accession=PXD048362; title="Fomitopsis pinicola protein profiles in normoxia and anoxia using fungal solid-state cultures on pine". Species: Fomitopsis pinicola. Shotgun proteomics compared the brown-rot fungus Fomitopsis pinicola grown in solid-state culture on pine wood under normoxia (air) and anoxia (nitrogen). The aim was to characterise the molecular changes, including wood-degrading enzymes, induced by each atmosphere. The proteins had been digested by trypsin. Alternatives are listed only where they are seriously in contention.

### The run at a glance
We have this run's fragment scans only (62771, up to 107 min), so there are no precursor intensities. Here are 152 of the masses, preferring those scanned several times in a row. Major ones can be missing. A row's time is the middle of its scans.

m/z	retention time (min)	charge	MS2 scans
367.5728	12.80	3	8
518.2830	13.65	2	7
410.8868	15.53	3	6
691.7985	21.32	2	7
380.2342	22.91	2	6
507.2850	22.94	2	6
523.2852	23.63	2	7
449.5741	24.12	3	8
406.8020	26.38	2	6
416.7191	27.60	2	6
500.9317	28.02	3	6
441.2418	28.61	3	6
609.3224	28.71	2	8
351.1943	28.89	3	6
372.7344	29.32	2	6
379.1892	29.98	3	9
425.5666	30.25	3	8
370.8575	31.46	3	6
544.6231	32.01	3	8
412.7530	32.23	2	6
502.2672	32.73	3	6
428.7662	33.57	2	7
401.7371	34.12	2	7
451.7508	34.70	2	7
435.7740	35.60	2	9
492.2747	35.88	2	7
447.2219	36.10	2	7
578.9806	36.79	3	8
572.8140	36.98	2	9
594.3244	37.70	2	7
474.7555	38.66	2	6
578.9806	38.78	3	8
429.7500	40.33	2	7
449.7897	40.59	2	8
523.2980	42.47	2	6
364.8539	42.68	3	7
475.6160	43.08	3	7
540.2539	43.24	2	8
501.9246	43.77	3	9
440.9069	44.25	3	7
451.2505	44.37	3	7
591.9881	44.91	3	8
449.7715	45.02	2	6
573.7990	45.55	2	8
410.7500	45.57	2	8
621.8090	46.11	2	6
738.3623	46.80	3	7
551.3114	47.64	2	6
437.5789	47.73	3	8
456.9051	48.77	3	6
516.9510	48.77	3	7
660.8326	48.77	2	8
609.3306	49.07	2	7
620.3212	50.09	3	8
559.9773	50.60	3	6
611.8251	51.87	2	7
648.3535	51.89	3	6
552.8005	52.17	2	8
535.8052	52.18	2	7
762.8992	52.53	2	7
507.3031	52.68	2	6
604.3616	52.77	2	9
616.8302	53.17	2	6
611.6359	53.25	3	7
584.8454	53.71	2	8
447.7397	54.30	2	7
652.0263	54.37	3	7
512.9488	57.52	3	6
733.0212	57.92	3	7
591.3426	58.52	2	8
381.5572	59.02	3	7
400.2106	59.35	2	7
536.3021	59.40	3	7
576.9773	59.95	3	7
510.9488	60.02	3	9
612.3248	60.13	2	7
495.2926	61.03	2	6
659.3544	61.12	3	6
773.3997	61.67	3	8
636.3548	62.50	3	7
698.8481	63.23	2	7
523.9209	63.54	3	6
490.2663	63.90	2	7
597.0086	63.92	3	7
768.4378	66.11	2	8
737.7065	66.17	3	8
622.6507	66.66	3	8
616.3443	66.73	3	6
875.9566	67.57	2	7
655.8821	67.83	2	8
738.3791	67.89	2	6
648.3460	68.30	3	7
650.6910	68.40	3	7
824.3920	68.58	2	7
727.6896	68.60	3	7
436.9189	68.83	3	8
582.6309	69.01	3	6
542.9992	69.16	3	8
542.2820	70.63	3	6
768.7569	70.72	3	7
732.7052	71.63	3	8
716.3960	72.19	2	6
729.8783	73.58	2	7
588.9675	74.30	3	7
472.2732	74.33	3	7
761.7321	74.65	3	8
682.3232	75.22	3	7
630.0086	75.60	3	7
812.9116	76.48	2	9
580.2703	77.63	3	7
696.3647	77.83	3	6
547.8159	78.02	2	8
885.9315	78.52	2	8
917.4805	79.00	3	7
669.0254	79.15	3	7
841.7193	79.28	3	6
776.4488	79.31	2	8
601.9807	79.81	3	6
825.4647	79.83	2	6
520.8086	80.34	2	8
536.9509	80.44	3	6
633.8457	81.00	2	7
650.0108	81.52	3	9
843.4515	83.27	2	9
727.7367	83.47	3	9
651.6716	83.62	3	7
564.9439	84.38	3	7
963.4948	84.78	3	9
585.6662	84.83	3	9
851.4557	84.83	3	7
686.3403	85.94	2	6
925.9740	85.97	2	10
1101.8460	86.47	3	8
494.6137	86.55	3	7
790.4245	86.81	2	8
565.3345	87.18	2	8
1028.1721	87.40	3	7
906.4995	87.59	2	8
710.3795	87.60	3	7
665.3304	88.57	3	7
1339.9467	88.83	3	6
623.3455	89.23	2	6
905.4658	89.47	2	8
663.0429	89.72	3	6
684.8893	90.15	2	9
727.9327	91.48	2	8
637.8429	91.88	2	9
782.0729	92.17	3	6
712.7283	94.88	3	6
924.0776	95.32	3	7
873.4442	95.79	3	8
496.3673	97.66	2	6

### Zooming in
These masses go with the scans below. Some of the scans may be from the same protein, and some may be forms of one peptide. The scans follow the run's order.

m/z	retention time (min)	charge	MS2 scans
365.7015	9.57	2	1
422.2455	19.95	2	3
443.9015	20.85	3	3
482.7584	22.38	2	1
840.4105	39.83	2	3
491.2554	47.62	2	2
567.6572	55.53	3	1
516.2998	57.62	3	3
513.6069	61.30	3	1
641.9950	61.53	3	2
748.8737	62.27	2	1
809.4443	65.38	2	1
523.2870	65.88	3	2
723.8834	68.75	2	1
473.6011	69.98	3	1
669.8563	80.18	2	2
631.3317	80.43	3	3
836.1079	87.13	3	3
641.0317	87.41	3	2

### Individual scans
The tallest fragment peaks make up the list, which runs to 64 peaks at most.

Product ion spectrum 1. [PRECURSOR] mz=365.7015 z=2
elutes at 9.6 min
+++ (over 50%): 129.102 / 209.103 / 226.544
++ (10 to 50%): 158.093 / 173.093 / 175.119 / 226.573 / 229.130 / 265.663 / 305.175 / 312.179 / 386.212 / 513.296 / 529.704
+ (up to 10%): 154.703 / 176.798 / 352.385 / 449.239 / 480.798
Fragment ions:
175.119	y1
158.093	y1-NH3
229.130	y2-NH3
Candidate: KNGQGAR
Match confidence: long shot, 25%
Next best: something unlisted - likely, 75%
Protein: Nitrogen regulatory protein areA GATA-like domain-containing protein (DAEQUDRAFT_691197, A0A165QDJ4, Daedalea quercina), if the peptide is right

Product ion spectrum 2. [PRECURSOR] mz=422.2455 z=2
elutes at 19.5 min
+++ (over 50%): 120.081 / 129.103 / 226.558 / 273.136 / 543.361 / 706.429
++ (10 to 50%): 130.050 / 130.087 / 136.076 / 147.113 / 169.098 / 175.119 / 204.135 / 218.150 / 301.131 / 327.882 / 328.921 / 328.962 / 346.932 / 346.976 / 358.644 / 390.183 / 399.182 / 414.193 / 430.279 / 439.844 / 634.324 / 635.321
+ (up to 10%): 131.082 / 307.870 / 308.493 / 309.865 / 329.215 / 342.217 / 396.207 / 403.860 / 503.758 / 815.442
Fragment ions:
175.119	y1
430.279	y4
543.361	y5
706.429	y6
301.131	b2
342.217	y3-NH3
396.207	b3-H2O
273.136	a2
136.076	imm Y
Candidate: HYIALAR
Match confidence: very likely, 95%
Protein: DNA replication licensing factor MCM7 (MCM7, S8F568, Fomitopsis schrenkii)

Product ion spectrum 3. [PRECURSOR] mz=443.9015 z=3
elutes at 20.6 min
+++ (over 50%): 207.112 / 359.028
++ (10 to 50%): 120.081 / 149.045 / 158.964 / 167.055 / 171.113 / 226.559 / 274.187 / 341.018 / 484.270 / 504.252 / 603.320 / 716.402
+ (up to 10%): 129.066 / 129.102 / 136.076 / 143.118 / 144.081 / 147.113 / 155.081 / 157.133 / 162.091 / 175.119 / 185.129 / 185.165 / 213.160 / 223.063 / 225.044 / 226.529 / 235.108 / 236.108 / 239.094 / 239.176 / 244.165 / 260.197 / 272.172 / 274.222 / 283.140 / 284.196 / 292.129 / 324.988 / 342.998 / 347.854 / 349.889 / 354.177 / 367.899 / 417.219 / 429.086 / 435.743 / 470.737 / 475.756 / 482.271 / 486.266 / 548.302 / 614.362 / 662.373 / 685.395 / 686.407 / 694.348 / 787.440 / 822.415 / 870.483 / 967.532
Fragment ions:
175.119	y1
274.187	y2
486.266	y4
614.362	y5
685.395	y6
870.483	y8
435.743	y8(2+)
967.532	y9
484.270	y9(2+)
548.302	y11(2+)
235.108	b2
292.129	b3
475.756	y9-NH3(2+)
207.112	a2
283.140	internal PGQ
354.177	internal APGQ
482.271	internal PGQAK
120.081	imm F
Candidate: SFGAPGQAKPDVR
Match confidence: near certain, 99%
Protein: Major facilitator superfamily (MFS) profile domain-containing protein (FOMPIDRAFT_1134371, S8EXW6, Fomitopsis schrenkii)
Likely co-fragmented peptide: VALVSGANR (2+), giving b2 171.113, b3 284.196, y4 417.219, y5 504.252, y6 603.320, y7 716.402, y8 787.440

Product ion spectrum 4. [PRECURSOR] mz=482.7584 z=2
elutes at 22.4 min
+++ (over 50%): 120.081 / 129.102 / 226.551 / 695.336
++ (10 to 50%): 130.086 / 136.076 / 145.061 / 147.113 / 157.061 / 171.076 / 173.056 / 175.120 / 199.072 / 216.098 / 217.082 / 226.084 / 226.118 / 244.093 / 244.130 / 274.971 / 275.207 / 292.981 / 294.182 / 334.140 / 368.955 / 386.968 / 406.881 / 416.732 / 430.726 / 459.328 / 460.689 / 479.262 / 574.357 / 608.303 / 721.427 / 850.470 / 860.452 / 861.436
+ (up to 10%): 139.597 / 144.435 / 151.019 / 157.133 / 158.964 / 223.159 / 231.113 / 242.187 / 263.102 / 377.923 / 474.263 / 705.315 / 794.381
Fragment ions:
147.113	y1
275.207	y2
459.328	y4
574.357	y5
721.427	y6
850.470	y7
244.093	b2
129.102	y1-H2O
130.086	y1-NH3
416.732	y7-H2O(2+)
226.084	b2-H2O
216.098	a2
334.140	internal FDA
120.081	imm F
Candidate: NEFDALKK
Match confidence: near certain, 99%
Protein: cytochrome-b5 reductase (FOMPIDRAFT_161535, S8E7L5, Fomitopsis schrenkii)

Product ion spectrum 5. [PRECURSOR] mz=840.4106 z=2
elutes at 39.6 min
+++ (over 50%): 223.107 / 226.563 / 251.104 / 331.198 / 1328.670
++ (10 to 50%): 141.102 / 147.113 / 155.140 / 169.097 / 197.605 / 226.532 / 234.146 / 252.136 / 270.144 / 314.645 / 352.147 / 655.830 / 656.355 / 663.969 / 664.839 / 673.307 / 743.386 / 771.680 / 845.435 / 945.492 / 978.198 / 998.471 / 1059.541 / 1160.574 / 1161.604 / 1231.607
Fragment ions:
147.113	y1
234.146	y2
331.198	y3
656.355	y6
743.386	y7
945.492	y9
1059.541	y10
1160.574	y11
1231.607	y12
1328.670	y13
664.839	y13(2+)
251.104	b2
352.147	b3
655.830	y13-H2O(2+)
223.107	a2
141.102	internal PA-CO
169.097	internal PA
252.136	internal TPA-H2O
270.144	internal TPA
Candidate: SYTPATNTTSPLDPSK
Match confidence: near certain, 99%
Protein: cytochrome-b5 reductase (FOMPIDRAFT_161535, S8E7L5, Fomitopsis schrenkii)

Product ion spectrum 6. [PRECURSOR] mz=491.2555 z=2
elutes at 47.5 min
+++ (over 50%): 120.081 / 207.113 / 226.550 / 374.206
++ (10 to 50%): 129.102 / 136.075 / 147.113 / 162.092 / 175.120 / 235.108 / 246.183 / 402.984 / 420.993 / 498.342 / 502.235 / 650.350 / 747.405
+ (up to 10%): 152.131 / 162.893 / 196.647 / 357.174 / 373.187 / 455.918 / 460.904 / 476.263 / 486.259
Fragment ions:
147.113	y1
246.183	y2
650.350	y5
747.405	y6
374.206	y6(2+)
235.108	b2
129.102	y1-H2O
486.259	y4-NH3
207.113	a2
373.187	internal PFQ
120.081	imm F
Candidate: FSPFQEVK
Match confidence: very likely, 95%
Protein: DNA replication licensing factor MCM7 (MCM7, S8F568, Fomitopsis schrenkii)

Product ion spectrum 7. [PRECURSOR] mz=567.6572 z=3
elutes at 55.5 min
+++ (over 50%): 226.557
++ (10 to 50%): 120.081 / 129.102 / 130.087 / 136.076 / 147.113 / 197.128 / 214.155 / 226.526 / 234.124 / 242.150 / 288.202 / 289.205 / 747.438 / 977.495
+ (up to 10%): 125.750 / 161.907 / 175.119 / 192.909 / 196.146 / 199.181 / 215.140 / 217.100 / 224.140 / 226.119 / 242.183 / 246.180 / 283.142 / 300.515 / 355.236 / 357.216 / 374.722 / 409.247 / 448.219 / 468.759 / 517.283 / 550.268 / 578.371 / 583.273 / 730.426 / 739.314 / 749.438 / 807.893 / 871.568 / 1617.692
Fragment ions:
147.113	y1
246.180	y2
409.247	y3
747.438	y6
977.495	y8
242.150	b2
355.236	b3
129.102	y1-H2O
130.087	y1-NH3
224.140	b2-H2O
578.371	b5-H2O
468.759	b8-H2O(2+)
517.283	b9-H2O(2+)
214.155	a2
357.216	internal LKD
136.076	imm Y
Candidate: QIIQLKDDPQLYVK
Match confidence: near certain, 99%
Protein: DNA replication licensing factor MCM7 (MCM7, S8F568, Fomitopsis schrenkii)

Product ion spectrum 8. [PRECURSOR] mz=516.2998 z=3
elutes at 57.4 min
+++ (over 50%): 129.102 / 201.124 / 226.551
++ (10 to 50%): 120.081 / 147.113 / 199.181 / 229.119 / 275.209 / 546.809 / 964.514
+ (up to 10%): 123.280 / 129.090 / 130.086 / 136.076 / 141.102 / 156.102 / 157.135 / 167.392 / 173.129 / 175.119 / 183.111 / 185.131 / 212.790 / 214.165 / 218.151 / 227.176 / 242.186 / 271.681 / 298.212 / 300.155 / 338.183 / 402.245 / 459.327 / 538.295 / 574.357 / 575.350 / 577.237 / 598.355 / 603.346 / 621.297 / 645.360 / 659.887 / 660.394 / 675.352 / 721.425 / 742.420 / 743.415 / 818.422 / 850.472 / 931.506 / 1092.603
Compared with scan 4, this peptide measures about 582.38 Da heavier. Shared peaks include scan 4's y1, y2, y4, y5, y6 and y7.
Fragment ions:
147.113	y1
275.209	y2
459.327	y4
574.357	y5
721.425	y6
850.472	y7
964.514	y8
1092.603	y9
546.809	y9(2+)
603.346	y10(2+)
659.887	y11(2+)
229.119	b2
129.102	y1-H2O
130.086	y1-NH3
538.295	y9-NH3(2+)
201.124	a2
199.181	internal IL-CO
227.176	internal IL
242.186	internal LK
300.155	internal DAL
120.081	imm F
660.394	y11(2+) 13C
Candidate: DILLKNEFDALKK
Match confidence: near certain, 99%
Protein: cytochrome-b5 reductase (FOMPIDRAFT_161535, S8E7L5, Fomitopsis schrenkii)

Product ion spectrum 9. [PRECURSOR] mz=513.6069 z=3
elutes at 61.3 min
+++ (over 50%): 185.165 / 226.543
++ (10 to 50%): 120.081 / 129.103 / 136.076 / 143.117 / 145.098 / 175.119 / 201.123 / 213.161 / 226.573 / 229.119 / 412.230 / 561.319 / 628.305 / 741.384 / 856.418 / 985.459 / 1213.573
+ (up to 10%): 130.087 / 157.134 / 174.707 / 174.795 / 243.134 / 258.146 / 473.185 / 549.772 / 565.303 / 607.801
Fragment ions:
412.230	y3
628.305	y5
741.384	y6
856.418	y7
985.459	y8
549.772	y9(2+)
1213.573	y10
213.161	b2
129.103	y1-H2O
130.087	y1-NH3
258.146	y2-NH3
185.165	a2
201.123	internal IS
229.119	internal ID
243.134	internal LE
473.185	internal DLED
Candidate: LVIDLEDISEHQK
Match confidence: near certain, 99%
Protein: DNA replication licensing factor MCM7 (MCM7, S8F568, Fomitopsis schrenkii)

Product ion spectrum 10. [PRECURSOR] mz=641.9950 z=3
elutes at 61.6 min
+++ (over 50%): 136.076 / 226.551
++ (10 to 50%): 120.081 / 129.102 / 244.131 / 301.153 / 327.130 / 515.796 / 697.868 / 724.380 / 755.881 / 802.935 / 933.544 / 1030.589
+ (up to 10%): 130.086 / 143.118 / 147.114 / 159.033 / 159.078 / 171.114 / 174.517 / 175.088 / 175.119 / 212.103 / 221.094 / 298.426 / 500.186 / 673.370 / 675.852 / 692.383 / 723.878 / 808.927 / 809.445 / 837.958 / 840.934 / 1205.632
Fragment ions:
147.114	y1
755.881	y13(2+)
840.934	y15(2+)
244.131	b3
301.153	b4
129.102	y1-H2O
130.086	y1-NH3
723.878	y13-CH4SO(2+)
724.380	y13-CH4SO(2+) 13C
Candidate: SGVGISAM(+15.99)SVLRPDLM(+15.99)MK
Match confidence: toss-up, 40%
Next best: SGVGISAM(+15.99)SVLRPDLMM(+15.99)K - toss-up, 40%; SGVGISAMSVLRPDLM(+15.99)M(+15.99)K - long shot, 5%
These differ only in where the modification sits.
Protein: V-type proton ATPase proteolipid subunit (DAEQUDRAFT_769933, A0A165LB43, Daedalea quercina)

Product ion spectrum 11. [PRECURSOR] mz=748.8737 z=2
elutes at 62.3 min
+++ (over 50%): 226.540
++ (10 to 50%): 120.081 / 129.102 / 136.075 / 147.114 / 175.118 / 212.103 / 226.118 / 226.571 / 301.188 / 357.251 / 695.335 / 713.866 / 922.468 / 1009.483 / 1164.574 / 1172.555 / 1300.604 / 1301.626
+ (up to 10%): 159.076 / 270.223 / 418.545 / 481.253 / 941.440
Fragment ions:
175.118	y1
695.335	y5
922.468	y7
1009.483	y8
1172.555	y9
1300.604	y10
136.075	imm Y
Candidate: VPQYSNILEYDR
Match confidence: near certain, 99%
Protein: Zn(2)-C6 fungal-type domain-containing protein (FOMPIDRAFT_1142296, S8EEH4, Fomitopsis schrenkii)

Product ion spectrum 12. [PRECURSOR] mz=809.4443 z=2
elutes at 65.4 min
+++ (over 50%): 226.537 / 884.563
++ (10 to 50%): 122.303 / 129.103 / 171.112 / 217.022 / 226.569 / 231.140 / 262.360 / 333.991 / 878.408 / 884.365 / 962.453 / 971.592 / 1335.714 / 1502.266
Fragment ions:
884.563	y8
971.592	y9
171.112	b2
Candidate: LGGSGSSTSPVLTVLSR
Match confidence: toss-up, 60%
Next best: something unlisted - toss-up, 40%
Protein: UBX domain-containing protein (FOMPIDRAFT_110679, S8FFG2, Fomitopsis schrenkii), if the peptide is right

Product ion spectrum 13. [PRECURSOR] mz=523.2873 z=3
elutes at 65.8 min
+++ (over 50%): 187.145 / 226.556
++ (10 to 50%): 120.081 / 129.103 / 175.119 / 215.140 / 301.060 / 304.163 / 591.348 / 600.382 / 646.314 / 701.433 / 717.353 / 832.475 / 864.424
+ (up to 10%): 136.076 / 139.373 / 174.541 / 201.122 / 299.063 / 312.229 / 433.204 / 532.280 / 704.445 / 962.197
Fragment ions:
175.119	y1
304.163	y2
433.204	y3
532.280	y4
646.314	y5
717.353	y6
864.424	y7
591.348	b5
704.445	b6
120.081	imm F
Candidate: TKFTLIFANVEER
Match confidence: near certain, 99%
Protein: cytochrome-b5 reductase (FOMPIDRAFT_161535, S8E7L5, Fomitopsis schrenkii)

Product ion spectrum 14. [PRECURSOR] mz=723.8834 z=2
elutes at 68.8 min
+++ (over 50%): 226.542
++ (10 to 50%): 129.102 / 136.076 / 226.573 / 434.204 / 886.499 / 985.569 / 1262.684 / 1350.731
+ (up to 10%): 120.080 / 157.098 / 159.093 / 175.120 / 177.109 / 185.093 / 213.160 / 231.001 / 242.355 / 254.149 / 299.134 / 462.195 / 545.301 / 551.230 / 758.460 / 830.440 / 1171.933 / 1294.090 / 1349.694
Fragment ions: none
Candidate: not identified

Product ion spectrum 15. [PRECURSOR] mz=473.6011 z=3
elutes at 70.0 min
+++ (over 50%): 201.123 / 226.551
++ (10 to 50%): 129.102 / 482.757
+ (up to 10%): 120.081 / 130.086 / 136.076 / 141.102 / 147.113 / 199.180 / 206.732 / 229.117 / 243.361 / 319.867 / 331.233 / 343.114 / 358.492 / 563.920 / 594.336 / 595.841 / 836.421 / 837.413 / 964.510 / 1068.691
Against scan 8, this peptide measures about 128.10 Da lighter. Shared peaks include scan 8's b2 and y1. Shifted by that mass, divided by the ion's charge: scan 8's y4 to 331.233 (y3 here), y8 to 836.421 (y7 here), y9 to 964.510 (y8 here), y9(2+) to 482.757 (y8(2+) here), y11(2+) to 595.841 (y10(2+) here).
Fragment ions:
147.113	y1
331.233	y3
836.421	y7
964.510	y8
482.757	y8(2+)
595.841	y10(2+)
229.117	b2
129.102	y1-H2O
130.086	y1-NH3
201.123	a2
120.081	imm F
Candidate: DILLKNEFDALK
Match confidence: very likely, 90%
Protein: cytochrome-b5 reductase (FOMPIDRAFT_161535, S8E7L5, Fomitopsis schrenkii)

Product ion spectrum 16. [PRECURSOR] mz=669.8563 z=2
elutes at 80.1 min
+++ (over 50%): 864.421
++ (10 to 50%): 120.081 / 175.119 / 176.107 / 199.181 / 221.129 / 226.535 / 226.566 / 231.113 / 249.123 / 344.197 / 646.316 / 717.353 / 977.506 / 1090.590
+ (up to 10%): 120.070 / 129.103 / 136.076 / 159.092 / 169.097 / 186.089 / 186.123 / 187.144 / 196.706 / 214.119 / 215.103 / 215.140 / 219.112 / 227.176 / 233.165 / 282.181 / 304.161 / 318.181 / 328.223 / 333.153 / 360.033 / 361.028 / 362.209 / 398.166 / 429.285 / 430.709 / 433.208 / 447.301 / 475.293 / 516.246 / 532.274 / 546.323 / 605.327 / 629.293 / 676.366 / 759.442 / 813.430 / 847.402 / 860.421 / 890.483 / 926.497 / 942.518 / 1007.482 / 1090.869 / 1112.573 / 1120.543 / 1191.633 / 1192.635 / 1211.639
Against scan 13, this peptide measures about 229.14 Da lighter. The peaks in common include scan 13's y1, y2, y3, y4, y5, y6 and y7. Shifted by that mass: scan 13's b5 to 362.209 (b3 here), b6 to 475.293 (b4 here).
Fragment ions:
175.119	y1
304.161	y2
433.208	y3
532.274	y4
646.316	y5
717.353	y6
864.421	y7
977.506	y8
1090.590	y9
1191.633	y10
249.123	b2
362.209	b3
475.293	b4
629.293	y5-NH3
847.402	y7-NH3
231.113	b2-H2O
344.197	b3-H2O
221.129	a2
447.301	a4
186.089	internal AN
186.123	internal NV-CO
187.144	internal TL-CO
199.181	internal LI-CO
214.119	internal NV
215.140	internal TL
219.112	internal FA
227.176	internal LI
328.223	internal TLI
120.081	imm F
1192.635	y10 13C
Candidate: FTLIFANVEER
Match confidence: near certain, 99%
Protein: cytochrome-b5 reductase (FOMPIDRAFT_161535, S8E7L5, Fomitopsis schrenkii)
Likely co-fragmented peptide: TPKEFAADFLMGGVSAAVAK (3+), giving y6 546.323, y9 759.442, b8 860.421, y10 890.483, b9 1007.482

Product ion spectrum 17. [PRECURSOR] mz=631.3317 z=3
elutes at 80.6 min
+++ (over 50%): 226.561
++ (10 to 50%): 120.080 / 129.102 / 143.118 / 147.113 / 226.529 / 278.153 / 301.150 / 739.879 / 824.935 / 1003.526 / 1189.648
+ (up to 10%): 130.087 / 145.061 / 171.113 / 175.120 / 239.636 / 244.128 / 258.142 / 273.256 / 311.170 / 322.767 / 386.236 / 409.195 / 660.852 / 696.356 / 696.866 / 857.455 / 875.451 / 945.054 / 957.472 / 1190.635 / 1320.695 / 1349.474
Fragment ions:
147.113	y1
278.153	y2
409.195	y3
1003.526	y8
1189.648	y10
1320.695	y11
660.852	y11(2+)
696.356	y12(2+)
739.879	y13(2+)
824.935	y15(2+)
145.061	b2
244.128	b3
301.150	b4
129.102	y1-H2O
130.087	y1-NH3
Candidate: SGVGISAMSVLRPDLMMK
Match confidence: near certain, 99%
Protein: V-type proton ATPase proteolipid subunit (DAEQUDRAFT_769933, A0A165LB43, Daedalea quercina)

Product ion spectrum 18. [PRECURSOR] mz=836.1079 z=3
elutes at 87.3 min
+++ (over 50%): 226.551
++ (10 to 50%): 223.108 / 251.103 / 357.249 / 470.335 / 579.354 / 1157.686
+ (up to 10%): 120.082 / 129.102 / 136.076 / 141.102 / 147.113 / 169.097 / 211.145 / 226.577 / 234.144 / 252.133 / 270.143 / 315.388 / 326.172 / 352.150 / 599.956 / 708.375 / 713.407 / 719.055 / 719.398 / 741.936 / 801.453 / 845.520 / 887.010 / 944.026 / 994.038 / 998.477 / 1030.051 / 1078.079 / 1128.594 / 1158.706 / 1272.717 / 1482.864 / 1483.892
Relative to scan 5, this peptide measures about 826.50 Da heavier. Recurring here: that scan's b2, b3 and y1. Moved by the same mass, divided by the ion's charge: that scan's y3 to 1157.686 (y10 here), y6 to 1482.864 (y13 here), y13(2+) to 1078.079 (y20(2+) here).
Fragment ions:
147.113	y1
357.249	y3
470.335	y4
845.520	y7
1157.686	y10
579.354	y10(2+)
1272.717	y11
1482.864	y13
741.936	y13(2+)
994.038	y18(2+)
1078.079	y20(2+)
1128.594	y21(2+)
251.103	b2
352.150	b3
129.102	y1-H2O
223.108	a2
141.102	internal PA-CO
169.097	internal PA
211.145	internal PL
252.133	internal TPA-H2O
270.143	internal TPA
326.172	internal PLD
120.082	imm F
136.076	imm Y
Candidate: SYTPATNTTSPLDPSKFIDLPLK
Match confidence: very likely, 90%
Protein: cytochrome-b5 reductase (FOMPIDRAFT_161535, S8E7L5, Fomitopsis schrenkii)

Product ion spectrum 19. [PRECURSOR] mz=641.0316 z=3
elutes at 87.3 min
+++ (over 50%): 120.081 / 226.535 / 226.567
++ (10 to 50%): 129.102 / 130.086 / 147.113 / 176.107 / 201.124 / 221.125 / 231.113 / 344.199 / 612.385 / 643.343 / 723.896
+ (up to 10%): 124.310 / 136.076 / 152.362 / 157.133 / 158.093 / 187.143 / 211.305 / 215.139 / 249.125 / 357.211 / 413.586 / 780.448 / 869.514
Fragment ions:
147.113	y1
187.143	y3(2+)
723.896	y12(2+)
780.448	y13(2+)
249.125	b2
129.102	y1-H2O
130.086	y1-NH3
869.514	y7-NH3
231.113	b2-H2O
344.199	b3-H2O
221.125	a2
120.081	imm F
Candidate: FTLIFANVEERDILLK
Match confidence: very likely, 90%
Protein: cytochrome-b5 reductase (FOMPIDRAFT_161535, S8E7L5, Fomitopsis schrenkii)

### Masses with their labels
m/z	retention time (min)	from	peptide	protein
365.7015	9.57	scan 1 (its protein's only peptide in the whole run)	KNGQGAR (only a guess)	Nitrogen regulatory protein areA GATA-like domain-containing protein (A0A165QDJ4), if the peptide is right (rests on one peptide)
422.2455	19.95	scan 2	HYIALAR	MCM7
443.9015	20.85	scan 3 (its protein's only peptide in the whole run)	SFGAPGQAKPDVR	Major facilitator superfamily (MFS) profile domain-containing protein (S8EXW6) (rests on one peptide)
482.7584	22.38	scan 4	NEFDALKK	cytochrome-b5 reductase (S8E7L5)
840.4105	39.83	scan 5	SYTPATNTTSPLDPSK	cytochrome-b5 reductase (S8E7L5)
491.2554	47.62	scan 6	FSPFQEVK	MCM7
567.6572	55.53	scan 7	QIIQLKDDPQLYVK	MCM7
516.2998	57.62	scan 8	DILLKNEFDALKK	cytochrome-b5 reductase (S8E7L5)
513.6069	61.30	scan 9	LVIDLEDISEHQK	MCM7
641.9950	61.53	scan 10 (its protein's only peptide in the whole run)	SGVGISAM(+15.99)SVLRPDLM(+15.99)MK (site uncertain)	V-type proton ATPase proteolipid subunit (A0A165LB43) (rests on one peptide)
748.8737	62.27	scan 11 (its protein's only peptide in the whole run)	VPQYSNILEYDR	Zn(2)-C6 fungal-type domain-containing protein (S8EEH4) (rests on one peptide)
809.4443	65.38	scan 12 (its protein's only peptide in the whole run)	LGGSGSSTSPVLTVLSR (uncertain)	UBX domain-containing protein (S8FFG2), if the peptide is right (rests on one peptide)
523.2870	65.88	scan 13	TKFTLIFANVEER	cytochrome-b5 reductase (S8E7L5)
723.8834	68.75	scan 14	unlabelled	-
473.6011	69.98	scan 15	DILLKNEFDALK	cytochrome-b5 reductase (S8E7L5)
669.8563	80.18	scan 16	FTLIFANVEER	cytochrome-b5 reductase (S8E7L5)
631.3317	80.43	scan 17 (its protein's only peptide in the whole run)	SGVGISAMSVLRPDLMMK	V-type proton ATPase proteolipid subunit (A0A165LB43) (rests on one peptide)
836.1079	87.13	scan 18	SYTPATNTTSPLDPSKFIDLPLK	cytochrome-b5 reductase (S8E7L5)
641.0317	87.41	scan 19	FTLIFANVEERDILLK	cytochrome-b5 reductase (S8E7L5)

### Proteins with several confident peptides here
- Scans 2, 6, 7 and 9: 4 peptides of DNA replication licensing factor MCM7 (MCM7, S8F568, Fomitopsis schrenkii). These scans cover residues 72-84, 250-257, 343-356 and 583-589 of its 791 residues.
- Scans 4, 5, 8, 13, 15, 16, 18 and 19: 8 peptides of cytochrome-b5 reductase (FOMPIDRAFT_161535, S8E7L5, Fomitopsis schrenkii). These scans cover residues 74-96 and 233-258 of its 345 residues.